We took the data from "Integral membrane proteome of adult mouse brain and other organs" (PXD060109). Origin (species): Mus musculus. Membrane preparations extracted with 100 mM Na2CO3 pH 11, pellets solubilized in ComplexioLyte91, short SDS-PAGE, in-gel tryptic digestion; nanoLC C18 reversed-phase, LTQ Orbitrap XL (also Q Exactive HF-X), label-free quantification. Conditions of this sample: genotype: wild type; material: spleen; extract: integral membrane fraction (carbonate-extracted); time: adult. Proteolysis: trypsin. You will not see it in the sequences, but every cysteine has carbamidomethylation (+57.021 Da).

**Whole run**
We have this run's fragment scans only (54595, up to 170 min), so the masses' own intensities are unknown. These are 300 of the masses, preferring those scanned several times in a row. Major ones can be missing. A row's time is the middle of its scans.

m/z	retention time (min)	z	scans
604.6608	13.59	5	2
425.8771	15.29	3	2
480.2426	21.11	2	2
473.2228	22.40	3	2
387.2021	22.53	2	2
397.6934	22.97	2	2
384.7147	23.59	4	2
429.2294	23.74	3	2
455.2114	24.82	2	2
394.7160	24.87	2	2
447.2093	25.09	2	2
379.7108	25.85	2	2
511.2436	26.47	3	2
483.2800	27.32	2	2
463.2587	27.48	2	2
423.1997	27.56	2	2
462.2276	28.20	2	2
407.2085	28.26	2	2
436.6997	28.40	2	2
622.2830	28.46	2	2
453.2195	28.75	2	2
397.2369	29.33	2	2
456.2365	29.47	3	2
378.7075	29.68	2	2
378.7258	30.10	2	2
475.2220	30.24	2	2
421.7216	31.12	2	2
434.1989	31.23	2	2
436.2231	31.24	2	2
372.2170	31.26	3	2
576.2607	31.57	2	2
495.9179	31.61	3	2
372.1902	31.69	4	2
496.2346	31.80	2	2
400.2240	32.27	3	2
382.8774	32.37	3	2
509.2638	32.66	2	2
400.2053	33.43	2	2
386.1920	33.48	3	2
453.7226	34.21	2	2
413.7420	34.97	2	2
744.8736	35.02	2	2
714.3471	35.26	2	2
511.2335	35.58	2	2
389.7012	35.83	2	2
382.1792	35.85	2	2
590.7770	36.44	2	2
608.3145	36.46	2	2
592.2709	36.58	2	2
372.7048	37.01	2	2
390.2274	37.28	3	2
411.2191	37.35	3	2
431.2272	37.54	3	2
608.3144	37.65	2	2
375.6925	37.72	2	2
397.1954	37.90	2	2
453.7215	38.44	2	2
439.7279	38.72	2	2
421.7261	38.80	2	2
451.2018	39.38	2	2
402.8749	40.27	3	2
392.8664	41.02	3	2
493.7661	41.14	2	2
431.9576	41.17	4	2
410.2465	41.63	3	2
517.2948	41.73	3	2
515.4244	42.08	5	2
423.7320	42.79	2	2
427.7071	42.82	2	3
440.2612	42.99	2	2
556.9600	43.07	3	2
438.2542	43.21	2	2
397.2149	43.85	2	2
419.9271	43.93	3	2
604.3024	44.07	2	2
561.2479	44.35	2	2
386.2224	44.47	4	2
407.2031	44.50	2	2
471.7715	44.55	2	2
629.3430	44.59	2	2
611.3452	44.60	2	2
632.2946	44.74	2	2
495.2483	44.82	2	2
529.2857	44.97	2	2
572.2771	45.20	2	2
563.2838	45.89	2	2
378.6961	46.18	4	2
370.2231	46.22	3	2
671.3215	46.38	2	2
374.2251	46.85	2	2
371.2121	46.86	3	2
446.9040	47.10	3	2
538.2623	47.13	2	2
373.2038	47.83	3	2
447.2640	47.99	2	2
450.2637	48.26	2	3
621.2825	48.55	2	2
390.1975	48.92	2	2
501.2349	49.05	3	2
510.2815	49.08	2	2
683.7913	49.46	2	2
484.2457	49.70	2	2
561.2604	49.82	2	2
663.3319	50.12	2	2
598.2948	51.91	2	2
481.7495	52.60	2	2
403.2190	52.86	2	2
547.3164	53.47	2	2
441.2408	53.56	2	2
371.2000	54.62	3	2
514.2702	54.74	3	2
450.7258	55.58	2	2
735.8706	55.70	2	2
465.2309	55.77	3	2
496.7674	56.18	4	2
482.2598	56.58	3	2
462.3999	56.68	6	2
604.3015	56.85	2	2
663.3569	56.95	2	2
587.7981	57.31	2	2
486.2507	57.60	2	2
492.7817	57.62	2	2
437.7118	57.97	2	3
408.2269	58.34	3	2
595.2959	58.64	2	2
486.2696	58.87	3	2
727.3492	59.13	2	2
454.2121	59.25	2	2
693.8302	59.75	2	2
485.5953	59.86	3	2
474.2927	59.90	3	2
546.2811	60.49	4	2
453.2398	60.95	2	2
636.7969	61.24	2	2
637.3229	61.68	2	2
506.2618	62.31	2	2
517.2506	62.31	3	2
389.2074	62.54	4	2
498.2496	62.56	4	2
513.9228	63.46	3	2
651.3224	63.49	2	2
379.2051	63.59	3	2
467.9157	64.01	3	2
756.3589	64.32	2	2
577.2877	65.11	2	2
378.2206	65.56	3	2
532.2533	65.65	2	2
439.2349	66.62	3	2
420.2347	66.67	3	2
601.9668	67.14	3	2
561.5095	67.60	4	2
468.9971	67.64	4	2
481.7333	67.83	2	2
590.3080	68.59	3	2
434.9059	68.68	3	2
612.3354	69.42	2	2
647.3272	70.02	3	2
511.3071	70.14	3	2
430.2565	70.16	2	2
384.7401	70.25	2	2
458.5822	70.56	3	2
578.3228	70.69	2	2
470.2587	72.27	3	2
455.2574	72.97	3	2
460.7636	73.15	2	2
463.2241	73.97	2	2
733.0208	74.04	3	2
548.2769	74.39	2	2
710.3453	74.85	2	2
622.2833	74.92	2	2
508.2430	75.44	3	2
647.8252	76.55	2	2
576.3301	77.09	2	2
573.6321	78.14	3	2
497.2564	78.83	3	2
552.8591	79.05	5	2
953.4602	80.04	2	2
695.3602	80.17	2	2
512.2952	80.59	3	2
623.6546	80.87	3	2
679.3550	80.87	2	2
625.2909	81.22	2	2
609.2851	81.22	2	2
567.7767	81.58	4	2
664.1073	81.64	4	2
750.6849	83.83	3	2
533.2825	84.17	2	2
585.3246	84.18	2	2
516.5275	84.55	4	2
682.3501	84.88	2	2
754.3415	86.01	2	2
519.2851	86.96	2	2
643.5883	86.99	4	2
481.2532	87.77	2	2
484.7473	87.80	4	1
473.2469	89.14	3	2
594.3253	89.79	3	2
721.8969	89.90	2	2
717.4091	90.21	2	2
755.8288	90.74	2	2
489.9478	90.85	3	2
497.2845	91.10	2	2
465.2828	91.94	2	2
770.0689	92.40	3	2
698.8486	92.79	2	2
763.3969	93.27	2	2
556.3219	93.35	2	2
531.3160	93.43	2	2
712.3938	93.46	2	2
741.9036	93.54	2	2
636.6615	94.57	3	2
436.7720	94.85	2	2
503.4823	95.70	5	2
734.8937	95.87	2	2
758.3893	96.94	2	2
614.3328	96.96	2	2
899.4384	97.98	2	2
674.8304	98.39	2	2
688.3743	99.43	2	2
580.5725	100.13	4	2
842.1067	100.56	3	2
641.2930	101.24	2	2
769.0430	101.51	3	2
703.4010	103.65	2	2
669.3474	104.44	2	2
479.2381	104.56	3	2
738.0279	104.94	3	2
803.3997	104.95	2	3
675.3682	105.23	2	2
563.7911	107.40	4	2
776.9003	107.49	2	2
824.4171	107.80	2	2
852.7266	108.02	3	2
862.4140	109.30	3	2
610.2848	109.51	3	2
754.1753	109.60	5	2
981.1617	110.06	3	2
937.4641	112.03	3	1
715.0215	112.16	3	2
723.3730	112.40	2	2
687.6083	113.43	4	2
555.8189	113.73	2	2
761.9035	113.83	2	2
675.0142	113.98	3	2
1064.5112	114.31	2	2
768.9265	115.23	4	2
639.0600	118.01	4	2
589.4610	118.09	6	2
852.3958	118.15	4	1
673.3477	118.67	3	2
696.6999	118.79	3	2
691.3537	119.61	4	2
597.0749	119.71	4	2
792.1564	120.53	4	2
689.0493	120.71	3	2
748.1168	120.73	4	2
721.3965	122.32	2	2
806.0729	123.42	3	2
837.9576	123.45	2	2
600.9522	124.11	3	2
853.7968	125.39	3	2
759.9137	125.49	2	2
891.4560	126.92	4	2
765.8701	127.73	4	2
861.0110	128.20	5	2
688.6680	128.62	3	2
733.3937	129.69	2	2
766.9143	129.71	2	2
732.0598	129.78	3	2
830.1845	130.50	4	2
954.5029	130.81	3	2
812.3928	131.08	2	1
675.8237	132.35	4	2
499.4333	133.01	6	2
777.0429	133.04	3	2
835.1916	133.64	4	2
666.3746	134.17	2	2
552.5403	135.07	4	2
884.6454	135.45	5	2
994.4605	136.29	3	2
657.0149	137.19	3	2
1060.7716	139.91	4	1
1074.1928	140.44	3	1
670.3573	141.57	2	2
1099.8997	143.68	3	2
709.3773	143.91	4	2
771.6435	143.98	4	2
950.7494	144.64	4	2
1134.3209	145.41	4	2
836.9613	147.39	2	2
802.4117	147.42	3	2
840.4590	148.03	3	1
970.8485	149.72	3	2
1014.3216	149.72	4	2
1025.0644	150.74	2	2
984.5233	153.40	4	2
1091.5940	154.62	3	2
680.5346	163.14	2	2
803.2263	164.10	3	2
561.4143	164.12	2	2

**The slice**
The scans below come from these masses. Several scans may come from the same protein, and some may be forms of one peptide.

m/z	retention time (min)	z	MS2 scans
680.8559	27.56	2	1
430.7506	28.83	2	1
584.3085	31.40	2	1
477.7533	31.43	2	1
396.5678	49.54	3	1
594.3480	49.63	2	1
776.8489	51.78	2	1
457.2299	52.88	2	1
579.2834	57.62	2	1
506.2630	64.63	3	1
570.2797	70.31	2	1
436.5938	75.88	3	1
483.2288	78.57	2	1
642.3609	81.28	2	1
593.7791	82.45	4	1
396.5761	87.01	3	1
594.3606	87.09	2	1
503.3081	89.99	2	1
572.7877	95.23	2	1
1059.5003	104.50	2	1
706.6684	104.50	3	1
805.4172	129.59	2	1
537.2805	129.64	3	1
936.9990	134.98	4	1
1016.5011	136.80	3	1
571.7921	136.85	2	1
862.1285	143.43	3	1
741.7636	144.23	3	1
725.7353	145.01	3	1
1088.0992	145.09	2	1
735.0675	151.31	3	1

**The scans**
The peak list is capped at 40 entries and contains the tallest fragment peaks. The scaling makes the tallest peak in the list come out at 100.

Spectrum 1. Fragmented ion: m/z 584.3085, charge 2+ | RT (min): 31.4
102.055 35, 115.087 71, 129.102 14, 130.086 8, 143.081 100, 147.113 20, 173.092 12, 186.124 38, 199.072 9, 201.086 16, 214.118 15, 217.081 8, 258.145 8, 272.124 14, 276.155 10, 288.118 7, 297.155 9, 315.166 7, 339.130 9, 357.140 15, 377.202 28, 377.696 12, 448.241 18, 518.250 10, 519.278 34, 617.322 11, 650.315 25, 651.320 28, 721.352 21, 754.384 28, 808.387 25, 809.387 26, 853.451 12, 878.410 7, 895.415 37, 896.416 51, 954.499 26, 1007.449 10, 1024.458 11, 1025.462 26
Putative peptide: NVTVHVQGGEK
P(correct): 99%
Source protein: ATP-binding cassette sub-family C member 3 (Abcc3, B2RX12)
Explained peaks: 102.055 = E immonium, 129.102 = y1-H2O, 130.086 = y1-NH3, 147.113 = y1, 186.124 = a2, 214.118 = b2, 258.145 = y2-H2O, 276.155 = y2, 297.155 = b3-H2O, 315.166 = b3, 377.696 = y7++, 617.322 = y6, 754.384 = y7, 853.451 = y8, 954.499 = y9
Probable co-eluting peptide: AAESSAMAATEK (2+, m/z 583.77): 143.081 = b2, 272.124 = b3, 377.202 = y3, 448.241 = y4, 519.278 = y5, 650.315 = y6, 721.352 = y7, 808.387 = y8, 895.415 = y9, 1024.458 = y10

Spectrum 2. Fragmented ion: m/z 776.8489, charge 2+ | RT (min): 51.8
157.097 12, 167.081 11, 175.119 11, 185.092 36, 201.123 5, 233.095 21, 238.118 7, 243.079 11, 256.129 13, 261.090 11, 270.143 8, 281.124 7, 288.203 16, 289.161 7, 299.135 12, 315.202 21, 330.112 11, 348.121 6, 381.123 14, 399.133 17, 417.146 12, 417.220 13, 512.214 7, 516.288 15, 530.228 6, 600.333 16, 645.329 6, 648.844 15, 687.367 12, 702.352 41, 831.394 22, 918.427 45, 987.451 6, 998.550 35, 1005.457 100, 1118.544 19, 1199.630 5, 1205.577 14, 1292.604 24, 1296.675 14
Putative peptide: EMSSLSSEGEVQNR
P(correct): 99%
Source protein: ATP-binding cassette sub-family C member 3 (Abcc3, B2RX12)
Explained peaks: 175.119 = y1, 201.123 = internal SL, 233.095 = a2, 243.079 = b2-H2O, 261.090 = b2, 289.161 = y2, 330.112 = b3-H2O, 348.121 = b3, 417.146 = b4-H2O, 417.220 = y3, 516.288 = y4, 530.228 = b5-H2O, 645.329 = y5, 702.352 = y6, 831.394 = y7, 918.427 = y8, 987.451 = y9-H2O, 1005.457 = y9, 1118.544 = y10, 1205.577 = y11, 1292.604 = y12
Probable co-eluting peptide: SPAPSNPTLSPSTPAK (2+, m/z 776.40): 185.092 = b2, 256.129 = b3, 315.202 = y3, 600.333 = y6, 687.367 = y7, 998.550 = y10, 1199.630 = y12, 1296.675 = y13

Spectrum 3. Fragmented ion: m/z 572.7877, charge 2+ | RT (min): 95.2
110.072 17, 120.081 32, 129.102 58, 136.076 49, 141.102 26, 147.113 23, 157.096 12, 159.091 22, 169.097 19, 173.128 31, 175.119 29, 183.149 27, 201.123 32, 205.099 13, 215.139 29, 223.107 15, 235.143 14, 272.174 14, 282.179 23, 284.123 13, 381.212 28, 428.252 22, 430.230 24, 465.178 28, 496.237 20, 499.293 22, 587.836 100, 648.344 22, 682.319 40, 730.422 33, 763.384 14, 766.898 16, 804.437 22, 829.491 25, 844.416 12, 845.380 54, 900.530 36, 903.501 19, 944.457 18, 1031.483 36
Putative peptide: LSVYWDYAK
P(correct): 99%
Source protein: ATP-binding cassette sub-family C member 3 (Abcc3, B2RX12)
Explained peaks: 129.102 = y1-H2O, 136.076 = Y immonium, 147.113 = y1, 159.091 = W immonium, 173.128 = a2, 201.123 = b2, 282.179 = b3-H2O, 381.212 = y3, 465.178 = internal YWD, 496.237 = y4, 682.319 = y5, 845.380 = y6, 944.457 = y7, 1031.483 = y8

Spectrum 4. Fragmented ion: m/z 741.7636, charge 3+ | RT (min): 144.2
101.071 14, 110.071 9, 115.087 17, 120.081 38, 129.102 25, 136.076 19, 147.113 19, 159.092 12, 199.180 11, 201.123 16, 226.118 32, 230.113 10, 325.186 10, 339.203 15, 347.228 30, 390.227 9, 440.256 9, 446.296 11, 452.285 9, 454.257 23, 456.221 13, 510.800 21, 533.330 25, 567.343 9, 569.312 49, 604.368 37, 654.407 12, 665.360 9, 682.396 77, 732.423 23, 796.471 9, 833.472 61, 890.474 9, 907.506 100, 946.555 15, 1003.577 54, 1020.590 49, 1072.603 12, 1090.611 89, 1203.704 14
Putative peptide: IPLNMLPQLISGLTQASVSLK
P(correct): 98%
Source protein: ATP-binding cassette sub-family C member 3 (Abcc3, B2RX12)
Explained peaks: 101.071 = Q immonium, 129.102 = y1-H2O, 147.113 = y1, 201.123 = internal IS, 226.118 = internal PQ, 230.113 = internal TQ, 325.186 = internal PLN, 339.203 = internal LPQ, 347.228 = y3, 446.296 = y4, 452.285 = internal LPQL, 533.330 = y5, 569.312 = b5, 604.368 = y6, 682.396 = b6, 732.423 = y7, 833.472 = y8, 890.474 = b8-NH3, 907.506 = b8, 946.555 = y9, 1003.577 = y10, 1020.590 = b9, 1072.603 = y11-H2O, 1090.611 = y11

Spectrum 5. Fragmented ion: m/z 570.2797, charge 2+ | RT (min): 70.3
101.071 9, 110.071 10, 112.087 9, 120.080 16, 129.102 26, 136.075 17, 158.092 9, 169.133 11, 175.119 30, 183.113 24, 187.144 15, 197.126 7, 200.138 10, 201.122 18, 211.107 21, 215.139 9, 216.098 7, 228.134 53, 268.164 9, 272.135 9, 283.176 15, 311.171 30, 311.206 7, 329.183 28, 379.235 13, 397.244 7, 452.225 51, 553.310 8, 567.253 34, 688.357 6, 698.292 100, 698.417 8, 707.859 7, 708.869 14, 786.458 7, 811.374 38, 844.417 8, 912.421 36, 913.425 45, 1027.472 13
Putative peptide: LNTIMDYNR
P(correct): 99%
Source protein: ATP-binding cassette sub-family C member 3 (Abcc3, B2RX12)
Explained peaks: 112.087 = R-NH3 immonium, 136.075 = Y immonium, 158.092 = y1-NH3, 175.119 = y1, 187.144 = internal TI-CO, 197.126 = internal TI-H2O, 200.138 = a2, 211.107 = b2-NH3, 215.139 = internal TI, 216.098 = internal NT, 228.134 = b2, 272.135 = y2-NH3, 311.171 = b3-H2O, 329.183 = b3, 452.225 = y3, 567.253 = y4, 698.292 = y5, 811.374 = y6, 912.421 = y7

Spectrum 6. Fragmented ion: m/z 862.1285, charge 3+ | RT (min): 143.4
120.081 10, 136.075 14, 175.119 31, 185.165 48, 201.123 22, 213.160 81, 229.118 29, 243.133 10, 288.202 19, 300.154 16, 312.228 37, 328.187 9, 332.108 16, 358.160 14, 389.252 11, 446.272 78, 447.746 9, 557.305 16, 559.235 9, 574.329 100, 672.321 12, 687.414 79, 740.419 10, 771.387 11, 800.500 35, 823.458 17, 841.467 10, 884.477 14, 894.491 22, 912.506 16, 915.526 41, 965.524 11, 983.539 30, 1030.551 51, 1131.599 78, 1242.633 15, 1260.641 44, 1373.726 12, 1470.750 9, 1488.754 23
Putative peptide: VLVLDEATAAIDLETDDLIQGTIR
P(correct): 99%
Source protein: ATP-binding cassette sub-family C member 3 (Abcc3, B2RX12)
Explained peaks: 175.119 = y1, 185.165 = a2, 201.123 = internal LD-CO, 213.160 = b2, 229.118 = internal LD, 243.133 = internal LE, 288.202 = y2, 300.154 = internal AID, 312.228 = b3, 328.187 = internal VLD, 332.108 = internal TDD, 358.160 = internal LDE, 389.252 = y3, 446.272 = y4, 557.305 = y5-NH3, 574.329 = y5, 687.414 = y6, 740.419 = b7, 800.500 = y7, 823.458 = b8-H2O, 841.467 = b8, 894.491 = b9-H2O, 912.506 = b9, 915.526 = y8, 965.524 = b10-H2O, 983.539 = b10, 1030.551 = y9, 1131.599 = y10, 1242.633 = y11-H2O, 1260.641 = y11, 1373.726 = y12, 1470.750 = y13-H2O, 1488.754 = y13

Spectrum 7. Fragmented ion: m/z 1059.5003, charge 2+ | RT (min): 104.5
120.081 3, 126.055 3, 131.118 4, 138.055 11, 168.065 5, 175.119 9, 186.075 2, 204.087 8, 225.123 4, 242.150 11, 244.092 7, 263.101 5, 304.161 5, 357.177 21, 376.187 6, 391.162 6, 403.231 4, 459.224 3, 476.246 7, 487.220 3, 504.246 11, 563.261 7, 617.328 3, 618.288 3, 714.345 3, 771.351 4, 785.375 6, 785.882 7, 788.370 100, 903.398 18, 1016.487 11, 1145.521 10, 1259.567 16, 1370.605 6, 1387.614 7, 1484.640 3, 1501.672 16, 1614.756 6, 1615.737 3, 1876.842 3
Putative peptide: IQDFLNQNELDPQCVER
P(correct): 99%
Source protein: ATP-binding cassette sub-family C member 3 (Abcc3, B2RX12)
Explained peaks: 120.081 = F immonium, 175.119 = y1, 225.123 = b2-NH3, 242.150 = b2, 244.092 = internal QD, 263.101 = internal DF, 304.161 = y2, 357.177 = b3, 376.187 = internal DFL, 391.162 = internal QDF, 403.231 = y3, 476.246 = a4, 487.220 = b4-NH3, 504.246 = b4, 563.261 = y4, 617.328 = b5, 714.345 = b6-NH3, 771.351 = y6-NH3, 788.370 = y6, 903.398 = y7, 1016.487 = y8, 1145.521 = y9, 1259.567 = y10, 1370.605 = y11-NH3, 1387.614 = y11, 1484.640 = y12-NH3, 1501.672 = y12, 1614.756 = y13, 1876.842 = y15

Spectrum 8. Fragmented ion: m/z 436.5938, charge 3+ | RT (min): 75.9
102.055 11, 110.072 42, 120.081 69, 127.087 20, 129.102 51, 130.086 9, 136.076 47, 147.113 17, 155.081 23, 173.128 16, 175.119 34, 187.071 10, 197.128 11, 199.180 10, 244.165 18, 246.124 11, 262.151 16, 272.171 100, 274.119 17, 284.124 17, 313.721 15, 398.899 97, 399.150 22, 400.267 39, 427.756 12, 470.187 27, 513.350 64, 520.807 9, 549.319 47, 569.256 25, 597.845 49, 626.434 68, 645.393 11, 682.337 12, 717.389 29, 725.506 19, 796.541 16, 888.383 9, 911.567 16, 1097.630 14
Putative peptide: IPGEDAVLLKPR
P(correct): 99%
Source protein: ATP-binding cassette sub-family C member 3 (Abcc3, B2RX12)
Explained peaks: 102.055 = E immonium, 127.087 = internal PG-CO, 155.081 = internal PG, 175.119 = y1, 187.071 = internal GE, 272.171 = y2, 284.124 = internal PGE, 313.721 = y5++, 398.899 = y11+++, 399.150 = internal PGED, 400.267 = y3, 470.187 = internal PGEDA, 513.350 = y4, 520.807 = y9++, 549.319 = y10++, 569.256 = internal PGEDAV, 597.845 = y11++, 626.434 = y5, 682.337 = b7, 725.506 = y6, 796.541 = y7, 911.567 = y8, 1097.630 = y10

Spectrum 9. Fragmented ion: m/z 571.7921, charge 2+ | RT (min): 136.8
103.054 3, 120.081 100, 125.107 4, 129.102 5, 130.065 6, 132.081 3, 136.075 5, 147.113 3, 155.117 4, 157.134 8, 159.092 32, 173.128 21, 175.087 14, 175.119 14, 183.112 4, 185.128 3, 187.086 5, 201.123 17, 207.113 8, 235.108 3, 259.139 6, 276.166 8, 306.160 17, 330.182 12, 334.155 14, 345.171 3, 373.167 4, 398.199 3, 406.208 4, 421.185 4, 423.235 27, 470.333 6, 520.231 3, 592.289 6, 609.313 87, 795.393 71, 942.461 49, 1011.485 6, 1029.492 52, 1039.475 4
Putative peptide: LSFWWFTR
P(correct): 99%
Source protein: ATP-binding cassette sub-family C member 3 (Abcc3, B2RX12)
Explained peaks: 120.081 = F immonium, 159.092 = W immonium, 173.128 = a2, 175.119 = y1, 183.112 = b2-H2O, 201.123 = b2, 207.113 = internal SF-CO, 235.108 = internal SF, 259.139 = y2-NH3, 276.166 = y2, 306.160 = internal FW-CO, 330.182 = b3-H2O, 334.155 = internal FW, 345.171 = internal WW-CO, 373.167 = internal WW, 398.199 = y5++, 406.208 = y3-NH3, 421.185 = internal SFW, 423.235 = y3, 520.231 = internal FWW, 592.289 = y4-NH3, 609.313 = y4, 795.393 = y5, 942.461 = y6, 1011.485 = y7-H2O, 1029.492 = y7

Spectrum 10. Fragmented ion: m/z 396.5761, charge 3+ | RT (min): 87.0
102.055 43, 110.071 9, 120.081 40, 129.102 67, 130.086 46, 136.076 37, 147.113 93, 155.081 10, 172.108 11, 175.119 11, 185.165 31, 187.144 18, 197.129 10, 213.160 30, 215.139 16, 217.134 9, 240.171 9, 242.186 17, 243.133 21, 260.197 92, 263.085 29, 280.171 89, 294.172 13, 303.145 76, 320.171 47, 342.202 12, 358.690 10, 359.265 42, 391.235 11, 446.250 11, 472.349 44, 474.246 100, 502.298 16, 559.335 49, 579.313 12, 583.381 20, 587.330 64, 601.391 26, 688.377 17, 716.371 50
Putative peptide: YRPGLELVLK
P(correct): 99%
Source protein: ATP-binding cassette sub-family C member 3 (Abcc3, B2RX12)
Explained peaks: 102.055 = E immonium, 129.102 = y1-H2O, 130.086 = y1-NH3, 136.076 = Y immonium, 147.113 = y1, 155.081 = internal PG, 185.165 = internal LV-CO, 213.160 = internal LV, 215.139 = internal LE-CO, 242.186 = y2-H2O, 243.133 = internal LE, 260.197 = y2, 303.145 = b2-NH3, 320.171 = b2, 342.202 = internal ELV, 358.690 = b6++, 359.265 = y3, 446.250 = a4, 472.349 = y4, 474.246 = b4, 559.335 = a5, 583.381 = y5-H2O, 587.330 = b5, 601.391 = y5, 688.377 = a6, 716.371 = b6

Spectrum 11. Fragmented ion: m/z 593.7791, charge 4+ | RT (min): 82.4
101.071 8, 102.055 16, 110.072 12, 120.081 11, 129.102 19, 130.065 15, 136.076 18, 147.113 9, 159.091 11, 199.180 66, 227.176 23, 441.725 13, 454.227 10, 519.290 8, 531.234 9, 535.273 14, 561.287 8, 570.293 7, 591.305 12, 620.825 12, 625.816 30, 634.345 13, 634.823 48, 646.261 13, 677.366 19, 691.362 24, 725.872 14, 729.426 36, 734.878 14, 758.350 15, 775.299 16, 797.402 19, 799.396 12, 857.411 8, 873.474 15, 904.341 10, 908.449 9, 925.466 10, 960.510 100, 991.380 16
Putative peptide: RPLEDRDLWSLSEEDCSHK
P(correct): 99%
Source protein: ATP-binding cassette sub-family C member 3 (Abcc3, B2RX12)
Explained peaks: 102.055 = E immonium, 110.072 = H immonium, 129.102 = y1-H2O, 147.113 = y1, 159.091 = W immonium, 441.725 = b7++, 531.234 = y4, 591.305 = b9++, 625.816 = b10-H2O++, 634.823 = b10++, 646.261 = y5, 691.362 = b11++, 725.872 = b12-H2O++, 734.878 = b12++, 775.299 = y6, 799.396 = b13++, 904.341 = y7, 991.380 = y8
Probable co-eluting peptide: IISGSPLGSLSR (2+, m/z 593.84): 227.176 = b2, 519.290 = y5, 729.426 = y7, 873.474 = y9, 960.510 = y10

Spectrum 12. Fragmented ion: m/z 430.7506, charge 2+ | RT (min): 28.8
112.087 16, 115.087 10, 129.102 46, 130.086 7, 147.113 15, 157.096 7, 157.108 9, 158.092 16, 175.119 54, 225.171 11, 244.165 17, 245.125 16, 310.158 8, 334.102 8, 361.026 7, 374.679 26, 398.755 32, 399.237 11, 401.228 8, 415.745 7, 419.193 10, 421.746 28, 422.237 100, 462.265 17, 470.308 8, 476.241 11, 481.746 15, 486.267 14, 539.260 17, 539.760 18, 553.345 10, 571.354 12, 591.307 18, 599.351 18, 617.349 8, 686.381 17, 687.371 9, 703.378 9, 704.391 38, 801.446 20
Putative peptide: RLESISR
P(correct): 98%
Source protein: ATP-binding cassette sub-family C member 3 (Abcc3, B2RX12) (or a close relative)
Explained peaks: 112.087 = R-NH3 immonium, 157.108 = y1-H2O, 158.092 = y1-NH3, 175.119 = y1, 245.125 = y2-NH3, 399.237 = b3, 421.746 = precursor-H2O++, 422.237 = precursor-NH3++, 462.265 = y4, 486.267 = b4, 571.354 = a5, 591.307 = y5, 599.351 = b5, 686.381 = b6, 687.371 = y6-NH3, 704.391 = y6

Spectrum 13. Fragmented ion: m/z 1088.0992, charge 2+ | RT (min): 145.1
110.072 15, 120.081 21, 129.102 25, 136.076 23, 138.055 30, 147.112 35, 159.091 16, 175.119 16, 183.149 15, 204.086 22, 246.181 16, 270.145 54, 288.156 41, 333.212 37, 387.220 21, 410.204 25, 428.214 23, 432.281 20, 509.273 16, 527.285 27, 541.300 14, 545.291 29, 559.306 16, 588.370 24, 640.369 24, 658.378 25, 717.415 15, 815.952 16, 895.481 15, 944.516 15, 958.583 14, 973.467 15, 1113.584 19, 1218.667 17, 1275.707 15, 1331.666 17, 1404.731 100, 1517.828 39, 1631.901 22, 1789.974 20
Putative peptide: SSLVSALLGEMEKLEGVVSVK
P(correct): 99%
Source protein: ATP-binding cassette sub-family C member 3 (Abcc3, B2RX12)
Explained peaks: 129.102 = y1-H2O, 147.112 = y1, 246.181 = y2, 270.145 = b3-H2O, 288.156 = b3, 333.212 = y3, 387.220 = b4, 432.281 = y4, 527.285 = b6-H2O, 545.291 = b6, 588.370 = y6, 640.369 = b7-H2O, 658.378 = b7, 717.415 = y7, 815.952 = y15++, 944.516 = y18++, 958.583 = y9, 1218.667 = y11, 1404.731 = y13, 1517.828 = y14

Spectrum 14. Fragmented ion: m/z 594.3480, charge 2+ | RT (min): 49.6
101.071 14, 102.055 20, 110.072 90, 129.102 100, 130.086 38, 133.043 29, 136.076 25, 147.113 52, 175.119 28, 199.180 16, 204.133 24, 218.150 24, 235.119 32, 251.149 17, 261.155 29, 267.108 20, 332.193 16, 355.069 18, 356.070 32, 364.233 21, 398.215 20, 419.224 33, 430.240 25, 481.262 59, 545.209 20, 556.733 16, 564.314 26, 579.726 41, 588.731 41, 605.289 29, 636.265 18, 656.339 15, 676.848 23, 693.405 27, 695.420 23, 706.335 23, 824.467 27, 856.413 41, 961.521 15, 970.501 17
Putative peptide: LLHEALLHNK
P(correct): 99%
Source protein: ATP-binding cassette sub-family C member 3 (Abcc3, B2RX12)
Explained peaks: 102.055 = E immonium, 110.072 = H immonium, 129.102 = y1-H2O, 130.086 = y1-NH3, 147.113 = y1, 199.180 = a2, 261.155 = y2, 364.233 = b3, 398.215 = y3, 481.262 = y8++, 564.314 = b5, 695.420 = y6, 824.467 = y7, 961.521 = y8

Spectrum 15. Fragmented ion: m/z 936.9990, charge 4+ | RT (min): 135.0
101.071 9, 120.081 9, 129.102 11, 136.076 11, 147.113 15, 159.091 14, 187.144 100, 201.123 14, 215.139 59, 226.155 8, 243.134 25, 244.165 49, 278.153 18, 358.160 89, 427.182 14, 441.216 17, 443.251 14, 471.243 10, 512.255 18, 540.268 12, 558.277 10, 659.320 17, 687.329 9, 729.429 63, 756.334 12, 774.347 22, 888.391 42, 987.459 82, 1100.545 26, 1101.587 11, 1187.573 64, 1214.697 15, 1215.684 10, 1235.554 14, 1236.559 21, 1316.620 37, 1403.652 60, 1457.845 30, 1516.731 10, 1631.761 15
Putative peptide: TISPGYAITIHNGTFTWAQDLPPTLHSLNIQIPK
P(correct): 60%
Source protein: ATP-binding cassette sub-family C member 3 (Abcc3, B2RX12), if the peptide is right
Explained peaks: 101.071 = Q immonium, 120.081 = F immonium, 129.102 = y1-H2O, 136.076 = Y immonium, 147.113 = y1, 159.091 = W immonium, 187.144 = a2, 215.139 = b2, 226.155 = y2-H2O, 244.165 = y2, 729.429 = y13++, 1457.845 = y13

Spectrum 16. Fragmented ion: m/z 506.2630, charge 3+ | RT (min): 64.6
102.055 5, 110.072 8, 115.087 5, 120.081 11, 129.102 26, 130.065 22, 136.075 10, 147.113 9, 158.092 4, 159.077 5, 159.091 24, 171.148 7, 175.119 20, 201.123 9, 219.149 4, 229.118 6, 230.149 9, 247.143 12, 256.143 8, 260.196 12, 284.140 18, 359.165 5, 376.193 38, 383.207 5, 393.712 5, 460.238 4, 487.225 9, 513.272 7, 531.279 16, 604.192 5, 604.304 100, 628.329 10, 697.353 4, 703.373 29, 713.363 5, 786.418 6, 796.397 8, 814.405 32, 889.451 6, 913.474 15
Putative peptide: TKTEAPWVVESNR
P(correct): 99%
Source protein: ATP-binding cassette sub-family C member 3 (Abcc3, B2RX12)
Explained peaks: 102.055 = E immonium, 158.092 = y1-NH3, 159.091 = W immonium, 175.119 = y1, 201.123 = internal VE-CO, 229.118 = internal VE, 230.149 = b2, 256.143 = internal PW-CO, 284.140 = internal PW, 359.165 = y3-NH3, 376.193 = y3, 383.207 = internal PWV, 460.238 = b4, 487.225 = y4-H2O, 513.272 = b5-H2O, 531.279 = b5, 604.304 = y5, 628.329 = b6, 703.373 = y6, 786.418 = a7, 796.397 = b7-H2O, 814.405 = b7, 889.451 = y7, 913.474 = b8

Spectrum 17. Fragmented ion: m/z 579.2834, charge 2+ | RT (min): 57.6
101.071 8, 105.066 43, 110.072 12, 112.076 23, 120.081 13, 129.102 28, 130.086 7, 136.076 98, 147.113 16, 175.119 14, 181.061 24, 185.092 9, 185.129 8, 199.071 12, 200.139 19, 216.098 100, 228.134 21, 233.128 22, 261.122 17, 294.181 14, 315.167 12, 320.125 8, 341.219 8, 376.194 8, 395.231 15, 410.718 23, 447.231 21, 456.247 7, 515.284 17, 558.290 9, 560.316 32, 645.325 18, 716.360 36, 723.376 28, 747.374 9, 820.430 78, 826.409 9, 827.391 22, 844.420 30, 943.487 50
Putative peptide: SSYPYIASNR
P(correct): 99%
Source protein: ATP-binding cassette sub-family C member 3 (Abcc3, B2RX12)
Explained peaks: 136.076 = Y immonium, 175.119 = y1, 320.125 = b3-H2O, 376.194 = y3, 410.718 = y7++, 447.231 = y4, 560.316 = y5, 723.376 = y6, 820.430 = y7
Probable co-eluting peptide: SQVQASYTFK (2+, m/z 579.79): 147.113 = y1, 216.098 = b2, 294.181 = y2, 315.167 = b3, 395.231 = y3, 558.290 = y4, 645.325 = y5, 716.360 = y6, 844.420 = y7, 943.487 = y8

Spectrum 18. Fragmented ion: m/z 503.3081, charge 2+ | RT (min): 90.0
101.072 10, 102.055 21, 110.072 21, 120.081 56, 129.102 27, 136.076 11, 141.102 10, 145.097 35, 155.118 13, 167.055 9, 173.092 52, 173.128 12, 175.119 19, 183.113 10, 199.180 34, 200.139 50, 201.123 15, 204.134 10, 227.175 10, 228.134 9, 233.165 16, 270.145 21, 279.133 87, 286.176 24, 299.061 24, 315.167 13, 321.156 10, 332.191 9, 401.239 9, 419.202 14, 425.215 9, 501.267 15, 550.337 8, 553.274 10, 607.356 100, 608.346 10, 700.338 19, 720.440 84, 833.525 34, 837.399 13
Putative peptide: TAIIGVIYR
P(correct): 99%
Source protein: ATP-binding cassette sub-family C member 3 (Abcc3, B2RX12)
Explained peaks: 136.076 = Y immonium, 145.097 = a2, 173.092 = b2, 175.119 = y1, 286.176 = b3, 321.156 = y2-NH3, 550.337 = y4, 607.356 = y5, 720.440 = y6, 833.525 = y7

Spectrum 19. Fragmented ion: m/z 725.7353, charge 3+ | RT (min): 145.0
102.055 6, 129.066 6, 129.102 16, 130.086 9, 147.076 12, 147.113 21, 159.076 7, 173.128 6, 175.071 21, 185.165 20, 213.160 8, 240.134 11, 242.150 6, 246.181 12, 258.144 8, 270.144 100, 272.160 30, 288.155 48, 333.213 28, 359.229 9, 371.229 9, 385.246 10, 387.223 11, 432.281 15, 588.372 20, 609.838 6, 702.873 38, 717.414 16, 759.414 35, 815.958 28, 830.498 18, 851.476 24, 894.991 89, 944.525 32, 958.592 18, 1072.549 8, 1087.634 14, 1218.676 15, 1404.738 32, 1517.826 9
Same neutral mass as scan 13, in a different charge state and at about the same time. Shared peaks include scan 13's y6, y7, y9, y11, y13, y14, y15++ and y18++.
Putative peptide: SSLVSALLGEMEKLEGVVSVK
P(correct): 99%
Source protein: ATP-binding cassette sub-family C member 3 (Abcc3, B2RX12)
Explained peaks: 102.055 = E immonium, 129.102 = y1-H2O, 130.086 = y1-NH3, 147.076 = a2, 147.113 = y1, 159.076 = internal SA, 175.071 = b2, 185.165 = internal LV-CO, 213.160 = internal LV, 240.134 = internal EK-H2O, 246.181 = y2, 258.144 = internal EK, 270.144 = b3-H2O, 272.160 = internal SAL, 288.155 = b3, 333.213 = y3, 359.229 = a4, 371.229 = internal EKL, 385.246 = internal SALL, 387.223 = b4, 432.281 = y4, 588.372 = y6, 609.838 = y11++, 702.873 = y13++, 717.414 = y7, 759.414 = y14++, 815.958 = y15++, 830.498 = y8, 851.476 = y16++, 894.991 = y17++, 944.525 = y18++, 958.592 = y9, 1087.634 = y10, 1218.676 = y11, 1404.738 = y13, 1517.826 = y14

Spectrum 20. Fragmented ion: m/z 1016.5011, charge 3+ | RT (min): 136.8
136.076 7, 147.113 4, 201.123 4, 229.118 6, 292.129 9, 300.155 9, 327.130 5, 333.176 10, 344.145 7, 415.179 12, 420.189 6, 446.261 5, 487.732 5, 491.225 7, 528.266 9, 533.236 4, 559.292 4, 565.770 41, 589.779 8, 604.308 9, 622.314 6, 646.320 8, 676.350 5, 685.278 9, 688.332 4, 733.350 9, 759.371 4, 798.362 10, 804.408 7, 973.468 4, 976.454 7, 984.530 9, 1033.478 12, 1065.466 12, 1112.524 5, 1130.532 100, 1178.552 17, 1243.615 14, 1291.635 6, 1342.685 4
Putative peptide: YQQALETCALLADLDVLPGGDQTEIGEK
P(correct): 99%
Source protein: ATP-binding cassette sub-family C member 3 (Abcc3, B2RX12)
Explained peaks: 136.076 = Y immonium, 147.113 = y1, 201.123 = internal DL-CO, 229.118 = internal DL, 292.129 = b2, 300.155 = internal LAD, 327.130 = internal PGGD, 333.176 = y3, 344.145 = internal DLD, 415.179 = internal ADLD, 420.189 = b3, 446.261 = y4, 491.225 = b4, 565.770 = y11++, 604.308 = b5, 622.314 = y12++, 676.350 = y6, 733.350 = b6, 804.408 = y7, 976.454 = y9, 1033.478 = y10, 1065.466 = b9, 1112.524 = y11-H2O, 1130.532 = y11, 1178.552 = b10, 1243.615 = y12, 1291.635 = b11, 1342.685 = y13

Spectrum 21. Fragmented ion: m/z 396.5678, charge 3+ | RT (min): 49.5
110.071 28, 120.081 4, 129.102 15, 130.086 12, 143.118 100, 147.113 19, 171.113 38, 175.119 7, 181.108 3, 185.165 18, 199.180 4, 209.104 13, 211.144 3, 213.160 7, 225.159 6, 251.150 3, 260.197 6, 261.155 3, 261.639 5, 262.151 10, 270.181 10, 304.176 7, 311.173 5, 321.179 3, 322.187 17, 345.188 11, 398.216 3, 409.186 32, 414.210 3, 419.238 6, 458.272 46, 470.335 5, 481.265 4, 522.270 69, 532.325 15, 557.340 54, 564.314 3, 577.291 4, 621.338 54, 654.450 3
The same neutral mass as scan 14, in a different charge state and at about the same time. Recurring here: that scan's b5, y1, y2, y3 and y8++.
Putative peptide: LLHEALLHNK
P(correct): 90%
Source protein: ATP-binding cassette sub-family C member 3 (Abcc3, B2RX12)
Explained peaks: 110.071 = H immonium, 129.102 = y1-H2O, 130.086 = y1-NH3, 147.113 = y1, 199.180 = a2, 261.155 = y2, 321.179 = y8+++, 398.216 = y3, 481.265 = y8++, 564.314 = b5
Probable co-eluting peptide: HAIPIIK (2+, m/z 396.26): 209.104 = b2, 260.197 = y2, 322.187 = b3, 419.238 = b4, 470.335 = y4, 532.325 = b5, 654.450 = y6

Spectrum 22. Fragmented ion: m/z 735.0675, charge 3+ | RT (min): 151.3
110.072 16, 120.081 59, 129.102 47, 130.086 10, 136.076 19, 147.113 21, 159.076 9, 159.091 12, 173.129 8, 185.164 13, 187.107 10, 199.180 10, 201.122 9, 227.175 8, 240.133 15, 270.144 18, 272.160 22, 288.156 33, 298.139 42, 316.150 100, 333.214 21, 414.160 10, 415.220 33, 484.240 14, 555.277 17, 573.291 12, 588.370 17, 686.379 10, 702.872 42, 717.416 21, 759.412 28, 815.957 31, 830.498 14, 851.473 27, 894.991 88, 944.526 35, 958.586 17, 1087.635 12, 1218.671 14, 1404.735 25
Compared with scan 19, the neutral mass is about 28.00 Da heavier. Recurring here: that scan's y11, y13, y13++, y14++, y15++, y16++, y17++ and y18++. Shifted by that mass: scan 19's b3 to 316.150, b4 to 415.220.
Putative peptide: [Formyl]-SSLVSALLGEMEKLEGVVSVK
P(correct): 65%
Not ruled out: S[Formyl]SLVSALLGEMEKLEGVVSVK [10%]; SS[Formyl]LVSALLGEMEKLEGVVSVK [10%]
Source protein: ATP-binding cassette sub-family C member 3 (Abcc3, B2RX12)
Explained peaks under the best match: 129.102 = y1-H2O, 130.086 = y1-NH3, 147.113 = y1, 159.076 = internal SA, 173.129 = internal SL-CO, 187.107 = internal VS, 199.180 = internal LL-CO, 201.122 = internal SL, 227.175 = internal LL, 272.160 = internal SAL, 288.156 = a3, 298.139 = b3-H2O, 316.150 = b3, 333.214 = y3, 415.220 = b4, 484.240 = b5-H2O, 555.277 = b6-H2O, 573.291 = b6, 588.370 = y6, 686.379 = b7, 702.872 = y13++, 717.416 = y7, 759.412 = y14++, 815.957 = y15++, 830.498 = y8, 851.473 = y16++, 894.991 = y17++, 944.526 = y18++, 958.586 = y9, 1087.635 = y10, 1218.671 = y11, 1404.735 = y13

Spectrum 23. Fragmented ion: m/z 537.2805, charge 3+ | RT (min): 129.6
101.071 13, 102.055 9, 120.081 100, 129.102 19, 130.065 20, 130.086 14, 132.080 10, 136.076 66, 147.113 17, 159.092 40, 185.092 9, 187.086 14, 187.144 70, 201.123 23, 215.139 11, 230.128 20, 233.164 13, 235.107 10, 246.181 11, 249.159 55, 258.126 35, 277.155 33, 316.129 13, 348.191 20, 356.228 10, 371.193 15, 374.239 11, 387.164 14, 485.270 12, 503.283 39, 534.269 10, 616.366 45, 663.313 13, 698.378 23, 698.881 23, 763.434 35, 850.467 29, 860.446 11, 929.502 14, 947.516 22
Putative peptide: LYAWEPSFLEQVK
P(correct): 99%
Source protein: ATP-binding cassette sub-family C member 3 (Abcc3, B2RX12)
Explained peaks: 101.071 = Q immonium, 102.055 = E immonium, 120.081 = F immonium, 129.102 = y1-H2O, 130.086 = y1-NH3, 136.076 = Y immonium, 147.113 = y1, 159.092 = W immonium, 185.092 = internal PS, 235.107 = internal YA, 246.181 = y2, 249.159 = a2, 277.155 = b2, 316.129 = internal WE, 348.191 = b3, 356.228 = y3-H2O, 371.193 = internal LEQ, 374.239 = y3, 387.164 = internal AWE, 485.270 = y4-H2O, 503.283 = y4, 534.269 = b4, 616.366 = y5, 663.313 = b5, 763.434 = y6, 850.467 = y7, 929.502 = y8-H2O, 947.516 = y8

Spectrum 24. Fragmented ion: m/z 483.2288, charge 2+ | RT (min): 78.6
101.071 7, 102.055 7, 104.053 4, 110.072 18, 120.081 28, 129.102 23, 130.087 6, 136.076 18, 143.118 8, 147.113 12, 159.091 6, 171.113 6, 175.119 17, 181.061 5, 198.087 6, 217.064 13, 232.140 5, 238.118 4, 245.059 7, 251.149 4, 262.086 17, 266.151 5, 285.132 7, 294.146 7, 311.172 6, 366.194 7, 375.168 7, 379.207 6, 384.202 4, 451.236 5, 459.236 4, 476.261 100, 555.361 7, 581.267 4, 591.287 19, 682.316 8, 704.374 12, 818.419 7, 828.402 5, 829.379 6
Putative peptide: M[Oxidation]NLDPFGR
P(correct): 99%
Source protein: ATP-binding cassette sub-family C member 3 (Abcc3, B2RX12)
Explained peaks: 104.053 = M immonium, 120.081 = F immonium, 175.119 = y1, 198.087 = b2-CH4SO, 232.140 = y2, 245.059 = b2-NH3, 262.086 = b2, 311.172 = b3-CH4SO, 375.168 = b3, 379.207 = y3, 459.236 = y4-NH3, 476.261 = y4, 591.287 = y5, 704.374 = y6, 818.419 = y7

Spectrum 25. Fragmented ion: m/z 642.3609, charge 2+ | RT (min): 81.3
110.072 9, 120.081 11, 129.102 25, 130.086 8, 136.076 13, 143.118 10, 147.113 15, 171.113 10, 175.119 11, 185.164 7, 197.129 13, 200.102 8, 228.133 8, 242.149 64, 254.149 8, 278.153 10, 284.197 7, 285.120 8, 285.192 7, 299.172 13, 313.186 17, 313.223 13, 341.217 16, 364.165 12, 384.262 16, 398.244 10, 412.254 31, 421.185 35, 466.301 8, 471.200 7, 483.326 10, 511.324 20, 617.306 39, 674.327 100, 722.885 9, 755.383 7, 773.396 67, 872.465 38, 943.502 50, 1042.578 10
Putative peptide: GALVAVVGPVGCGK
P(correct): 99%
Source protein: ATP-binding cassette sub-family C member 3 (Abcc3, B2RX12)
Explained peaks: 129.102 = y1-H2O, 130.086 = y1-NH3, 143.118 = internal VA-CO, 147.113 = y1, 171.113 = internal VA, 197.129 = internal PV, 242.149 = b3, 254.149 = internal VGP, 284.197 = internal ALV, 313.223 = a4, 341.217 = b4, 364.165 = y3, 384.262 = a5, 412.254 = b5, 421.185 = y4, 471.200 = internal PVGCG, 483.326 = a6, 511.324 = b6, 617.306 = y6, 674.327 = y7, 773.396 = y8, 872.465 = y9, 943.502 = y10, 1042.578 = y11

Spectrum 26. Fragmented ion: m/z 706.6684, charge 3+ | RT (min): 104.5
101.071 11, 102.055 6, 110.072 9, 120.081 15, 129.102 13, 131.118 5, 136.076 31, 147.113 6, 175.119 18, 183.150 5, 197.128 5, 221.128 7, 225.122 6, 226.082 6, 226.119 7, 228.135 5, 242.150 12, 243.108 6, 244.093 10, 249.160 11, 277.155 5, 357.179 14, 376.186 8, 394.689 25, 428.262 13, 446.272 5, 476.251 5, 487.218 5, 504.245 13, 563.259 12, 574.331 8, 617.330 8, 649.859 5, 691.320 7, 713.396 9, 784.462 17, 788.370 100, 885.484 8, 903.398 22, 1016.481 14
Same neutral mass as scan 7, in a different charge state and at about the same time. Recurring here: that scan's b3, b4, b5, y1, y4, y6, y7 and y8.
Putative peptide: IQDFLNQNELDPQCVER
P(correct): 99%
Source protein: ATP-binding cassette sub-family C member 3 (Abcc3, B2RX12)
Explained peaks: 101.071 = Q immonium, 102.055 = E immonium, 120.081 = F immonium, 175.119 = y1, 225.122 = b2-NH3, 226.119 = internal PQ, 228.135 = internal LN, 242.150 = b2, 243.108 = internal NQ, 244.093 = internal QD, 357.179 = b3, 376.186 = internal DFL, 394.689 = y6++, 476.251 = a4, 487.218 = b4-NH3, 504.245 = b4, 563.259 = y4, 617.330 = b5, 691.320 = y5, 788.370 = y6, 903.398 = y7, 1016.481 = y8

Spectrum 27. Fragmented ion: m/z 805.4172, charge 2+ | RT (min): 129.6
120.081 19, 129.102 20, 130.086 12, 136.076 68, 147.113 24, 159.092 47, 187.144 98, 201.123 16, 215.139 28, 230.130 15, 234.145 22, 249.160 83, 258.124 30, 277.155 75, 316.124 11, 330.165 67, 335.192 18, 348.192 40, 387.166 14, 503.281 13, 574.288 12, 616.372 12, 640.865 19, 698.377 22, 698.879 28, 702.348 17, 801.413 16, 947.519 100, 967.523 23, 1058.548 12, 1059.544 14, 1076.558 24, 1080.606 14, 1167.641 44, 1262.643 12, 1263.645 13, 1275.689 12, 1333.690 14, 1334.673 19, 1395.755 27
Same neutral mass as scan 23, in a different charge state and at about the same time. Shared peaks include scan 23's b2, b3, y1, y4, y5 and y8.
Putative peptide: LYAWEPSFLEQVK
P(correct): 99%
Source protein: ATP-binding cassette sub-family C member 3 (Abcc3, B2RX12)
Explained peaks: 120.081 = F immonium, 129.102 = y1-H2O, 130.086 = y1-NH3, 136.076 = Y immonium, 147.113 = y1, 159.092 = W immonium, 230.130 = internal AW-CO, 249.160 = a2, 258.124 = internal AW, 277.155 = b2, 348.192 = b3, 387.166 = internal AWE, 503.281 = y4, 574.288 = internal PSFLE, 616.372 = y5, 702.348 = internal PSFLEQ, 947.519 = y8, 1058.548 = y9-H2O, 1059.544 = y9-NH3, 1076.558 = y9, 1262.643 = y10, 1263.645 = y10 iso1, 1333.690 = y11

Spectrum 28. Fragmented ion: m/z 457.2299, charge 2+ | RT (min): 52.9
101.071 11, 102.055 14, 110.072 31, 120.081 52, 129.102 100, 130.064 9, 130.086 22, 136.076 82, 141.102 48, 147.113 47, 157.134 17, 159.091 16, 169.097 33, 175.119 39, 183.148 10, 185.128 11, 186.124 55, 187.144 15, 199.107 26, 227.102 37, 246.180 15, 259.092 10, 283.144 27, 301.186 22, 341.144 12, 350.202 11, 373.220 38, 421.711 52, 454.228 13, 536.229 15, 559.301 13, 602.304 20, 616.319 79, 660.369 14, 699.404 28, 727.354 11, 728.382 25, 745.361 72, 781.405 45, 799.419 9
Putative peptide: APEGWPTR
P(correct): 99%
Source protein: ATP-binding cassette sub-family C member 3 (Abcc3, B2RX12)
Explained peaks: 102.055 = E immonium, 141.102 = a2, 159.091 = W immonium, 169.097 = b2, 175.119 = y1, 373.220 = y3, 421.711 = y7++, 559.301 = y4, 616.319 = y5, 727.354 = y6-H2O, 745.361 = y6

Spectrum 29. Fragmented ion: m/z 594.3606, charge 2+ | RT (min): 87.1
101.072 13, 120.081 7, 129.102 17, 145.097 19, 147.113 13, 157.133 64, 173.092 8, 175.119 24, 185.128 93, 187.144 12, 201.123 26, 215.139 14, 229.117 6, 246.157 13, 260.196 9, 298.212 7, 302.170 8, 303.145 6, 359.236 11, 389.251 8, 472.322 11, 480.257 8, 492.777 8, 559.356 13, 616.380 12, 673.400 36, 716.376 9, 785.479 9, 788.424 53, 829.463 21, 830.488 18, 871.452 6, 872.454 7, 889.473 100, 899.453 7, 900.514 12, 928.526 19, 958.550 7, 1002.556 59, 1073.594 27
Same neutral mass as scan 10, at another charge and at about the same time. Recurring here: that scan's b6, y1 and y2.
Putative peptide: YRPGLELVLK
P(correct): 90%
Source protein: ATP-binding cassette sub-family C member 3 (Abcc3, B2RX12)
Explained peaks: 129.102 = y1-H2O, 147.113 = y1, 260.196 = y2, 303.145 = b2-NH3, 716.376 = b6, 829.463 = b7, 928.526 = b8

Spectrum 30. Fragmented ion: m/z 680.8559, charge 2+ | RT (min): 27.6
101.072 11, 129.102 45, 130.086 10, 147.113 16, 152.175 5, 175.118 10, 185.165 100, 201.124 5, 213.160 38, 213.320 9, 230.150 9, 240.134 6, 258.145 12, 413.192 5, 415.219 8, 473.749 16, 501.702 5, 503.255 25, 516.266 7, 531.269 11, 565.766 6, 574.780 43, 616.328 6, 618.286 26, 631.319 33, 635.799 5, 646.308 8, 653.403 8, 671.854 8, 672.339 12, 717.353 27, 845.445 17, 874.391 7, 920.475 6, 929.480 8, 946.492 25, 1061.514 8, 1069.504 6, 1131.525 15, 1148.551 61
Putative peptide: VLSDTKVDNNQK
P(correct): 99%
Source protein: ATP-binding cassette sub-family C member 3 (Abcc3, B2RX12)
Explained peaks: 101.072 = Q immonium, 129.102 = y1-H2O, 130.086 = y1-NH3, 147.113 = y1, 185.165 = a2, 201.124 = internal LS, 213.160 = b2, 230.150 = internal TK, 258.145 = y2-NH3, 415.219 = b4, 473.749 = y8++, 503.255 = y4, 516.266 = b5, 531.269 = y9++, 574.780 = y10++, 618.286 = y5, 631.319 = y11++, 671.854 = precursor-H2O++, 672.339 = precursor-NH3++, 717.353 = y6, 845.445 = y7, 929.480 = y8-NH3, 946.492 = y8, 1061.514 = y9, 1069.504 = b10-NH3, 1131.525 = y10-NH3, 1148.551 = y10

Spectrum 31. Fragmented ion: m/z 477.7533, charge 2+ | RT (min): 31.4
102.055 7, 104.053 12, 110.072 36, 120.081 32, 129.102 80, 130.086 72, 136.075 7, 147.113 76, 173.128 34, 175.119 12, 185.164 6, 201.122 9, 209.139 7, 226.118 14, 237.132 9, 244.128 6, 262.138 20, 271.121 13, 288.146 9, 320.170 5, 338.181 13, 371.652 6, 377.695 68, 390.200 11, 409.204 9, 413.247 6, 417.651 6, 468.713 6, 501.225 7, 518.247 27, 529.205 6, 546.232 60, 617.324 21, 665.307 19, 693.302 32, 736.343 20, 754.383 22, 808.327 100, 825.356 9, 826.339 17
Relative to scan 1, the neutral mass is about 213.11 Da lighter. The peaks in common include that scan's y1, y6, y7 and y7++.
Putative peptide: TVHVQGGEK
P(correct): 99%
Source protein: ATP-binding cassette sub-family C member 3 (Abcc3, B2RX12)
Explained peaks: 102.055 = E immonium, 110.072 = H immonium, 129.102 = y1-H2O, 130.086 = y1-NH3, 147.113 = y1, 173.128 = a2, 201.122 = b2, 209.139 = internal VH-CO, 237.132 = internal VH, 320.170 = b3-H2O, 338.181 = b3, 377.695 = y7++, 390.200 = y4, 501.225 = y5-NH3, 617.324 = y6, 754.383 = y7

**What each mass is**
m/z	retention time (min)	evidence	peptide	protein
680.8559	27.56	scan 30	VLSDTKVDNNQK	Abcc3
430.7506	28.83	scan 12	RLESISR	Abcc3 (or a close relative)
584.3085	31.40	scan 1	NVTVHVQGGEK	Abcc3
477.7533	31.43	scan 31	TVHVQGGEK	Abcc3
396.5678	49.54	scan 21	LLHEALLHNK	Abcc3
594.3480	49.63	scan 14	LLHEALLHNK	Abcc3
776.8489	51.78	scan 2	EMSSLSSEGEVQNR	Abcc3
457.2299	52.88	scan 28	APEGWPTR	Abcc3
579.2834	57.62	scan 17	SSYPYIASNR	Abcc3
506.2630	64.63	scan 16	TKTEAPWVVESNR	Abcc3
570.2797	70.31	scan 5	LNTIMDYNR	Abcc3
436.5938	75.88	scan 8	IPGEDAVLLKPR	Abcc3
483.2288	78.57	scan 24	M[Oxidation]NLDPFGR	Abcc3
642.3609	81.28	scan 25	GALVAVVGPVGCGK	Abcc3
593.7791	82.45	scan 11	RPLEDRDLWSLSEEDCSHK	Abcc3
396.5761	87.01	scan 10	YRPGLELVLK	Abcc3
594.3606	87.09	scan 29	YRPGLELVLK	Abcc3
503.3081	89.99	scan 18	TAIIGVIYR	Abcc3
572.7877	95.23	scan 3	LSVYWDYAK	Abcc3
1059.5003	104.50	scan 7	IQDFLNQNELDPQCVER	Abcc3
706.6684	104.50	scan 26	IQDFLNQNELDPQCVER	Abcc3
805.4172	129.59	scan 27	LYAWEPSFLEQVK	Abcc3
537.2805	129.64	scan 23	LYAWEPSFLEQVK	Abcc3
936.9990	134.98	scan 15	TISPGYAITIHNGTFTWAQDLPPTLHSLNIQIPK (uncertain)	Abcc3, if the peptide is right
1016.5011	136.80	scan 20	YQQALETCALLADLDVLPGGDQTEIGEK	Abcc3
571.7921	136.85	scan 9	LSFWWFTR	Abcc3
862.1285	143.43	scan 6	VLVLDEATAAIDLETDDLIQGTIR	Abcc3
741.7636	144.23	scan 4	IPLNMLPQLISGLTQASVSLK	Abcc3
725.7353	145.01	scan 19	SSLVSALLGEMEKLEGVVSVK	Abcc3
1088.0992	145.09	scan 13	SSLVSALLGEMEKLEGVVSVK	Abcc3
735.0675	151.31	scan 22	[Formyl]-SSLVSALLGEMEKLEGVVSVK (site uncertain)	Abcc3

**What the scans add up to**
- Scans 1, 2, 3, 4, 5, 6, 7, 8, 9, 10, 11, 12, 13, 14, 16, 17, 18, 19, 20, 21, 22, 23, 24, 25, 26, 27, 28, 29, 30 and 31: 24 peptides of ATP-binding cassette sub-family C member 3 (Abcc3, B2RX12). These scans cover residues 218-225, 233-251, 279-290, 382-390, 502-514, 579-599, 601-617, 653-687, 719-746, 901-914, 952-960, 1039-1048, 1134-1140, 1168-1189, 1262-1282, 1294-1314, 1378-1385, 1442-1465 and 1480-1488 of its 1523 residues. 1 of the peptides could also come from a close relative. Scan 15 may belong here too.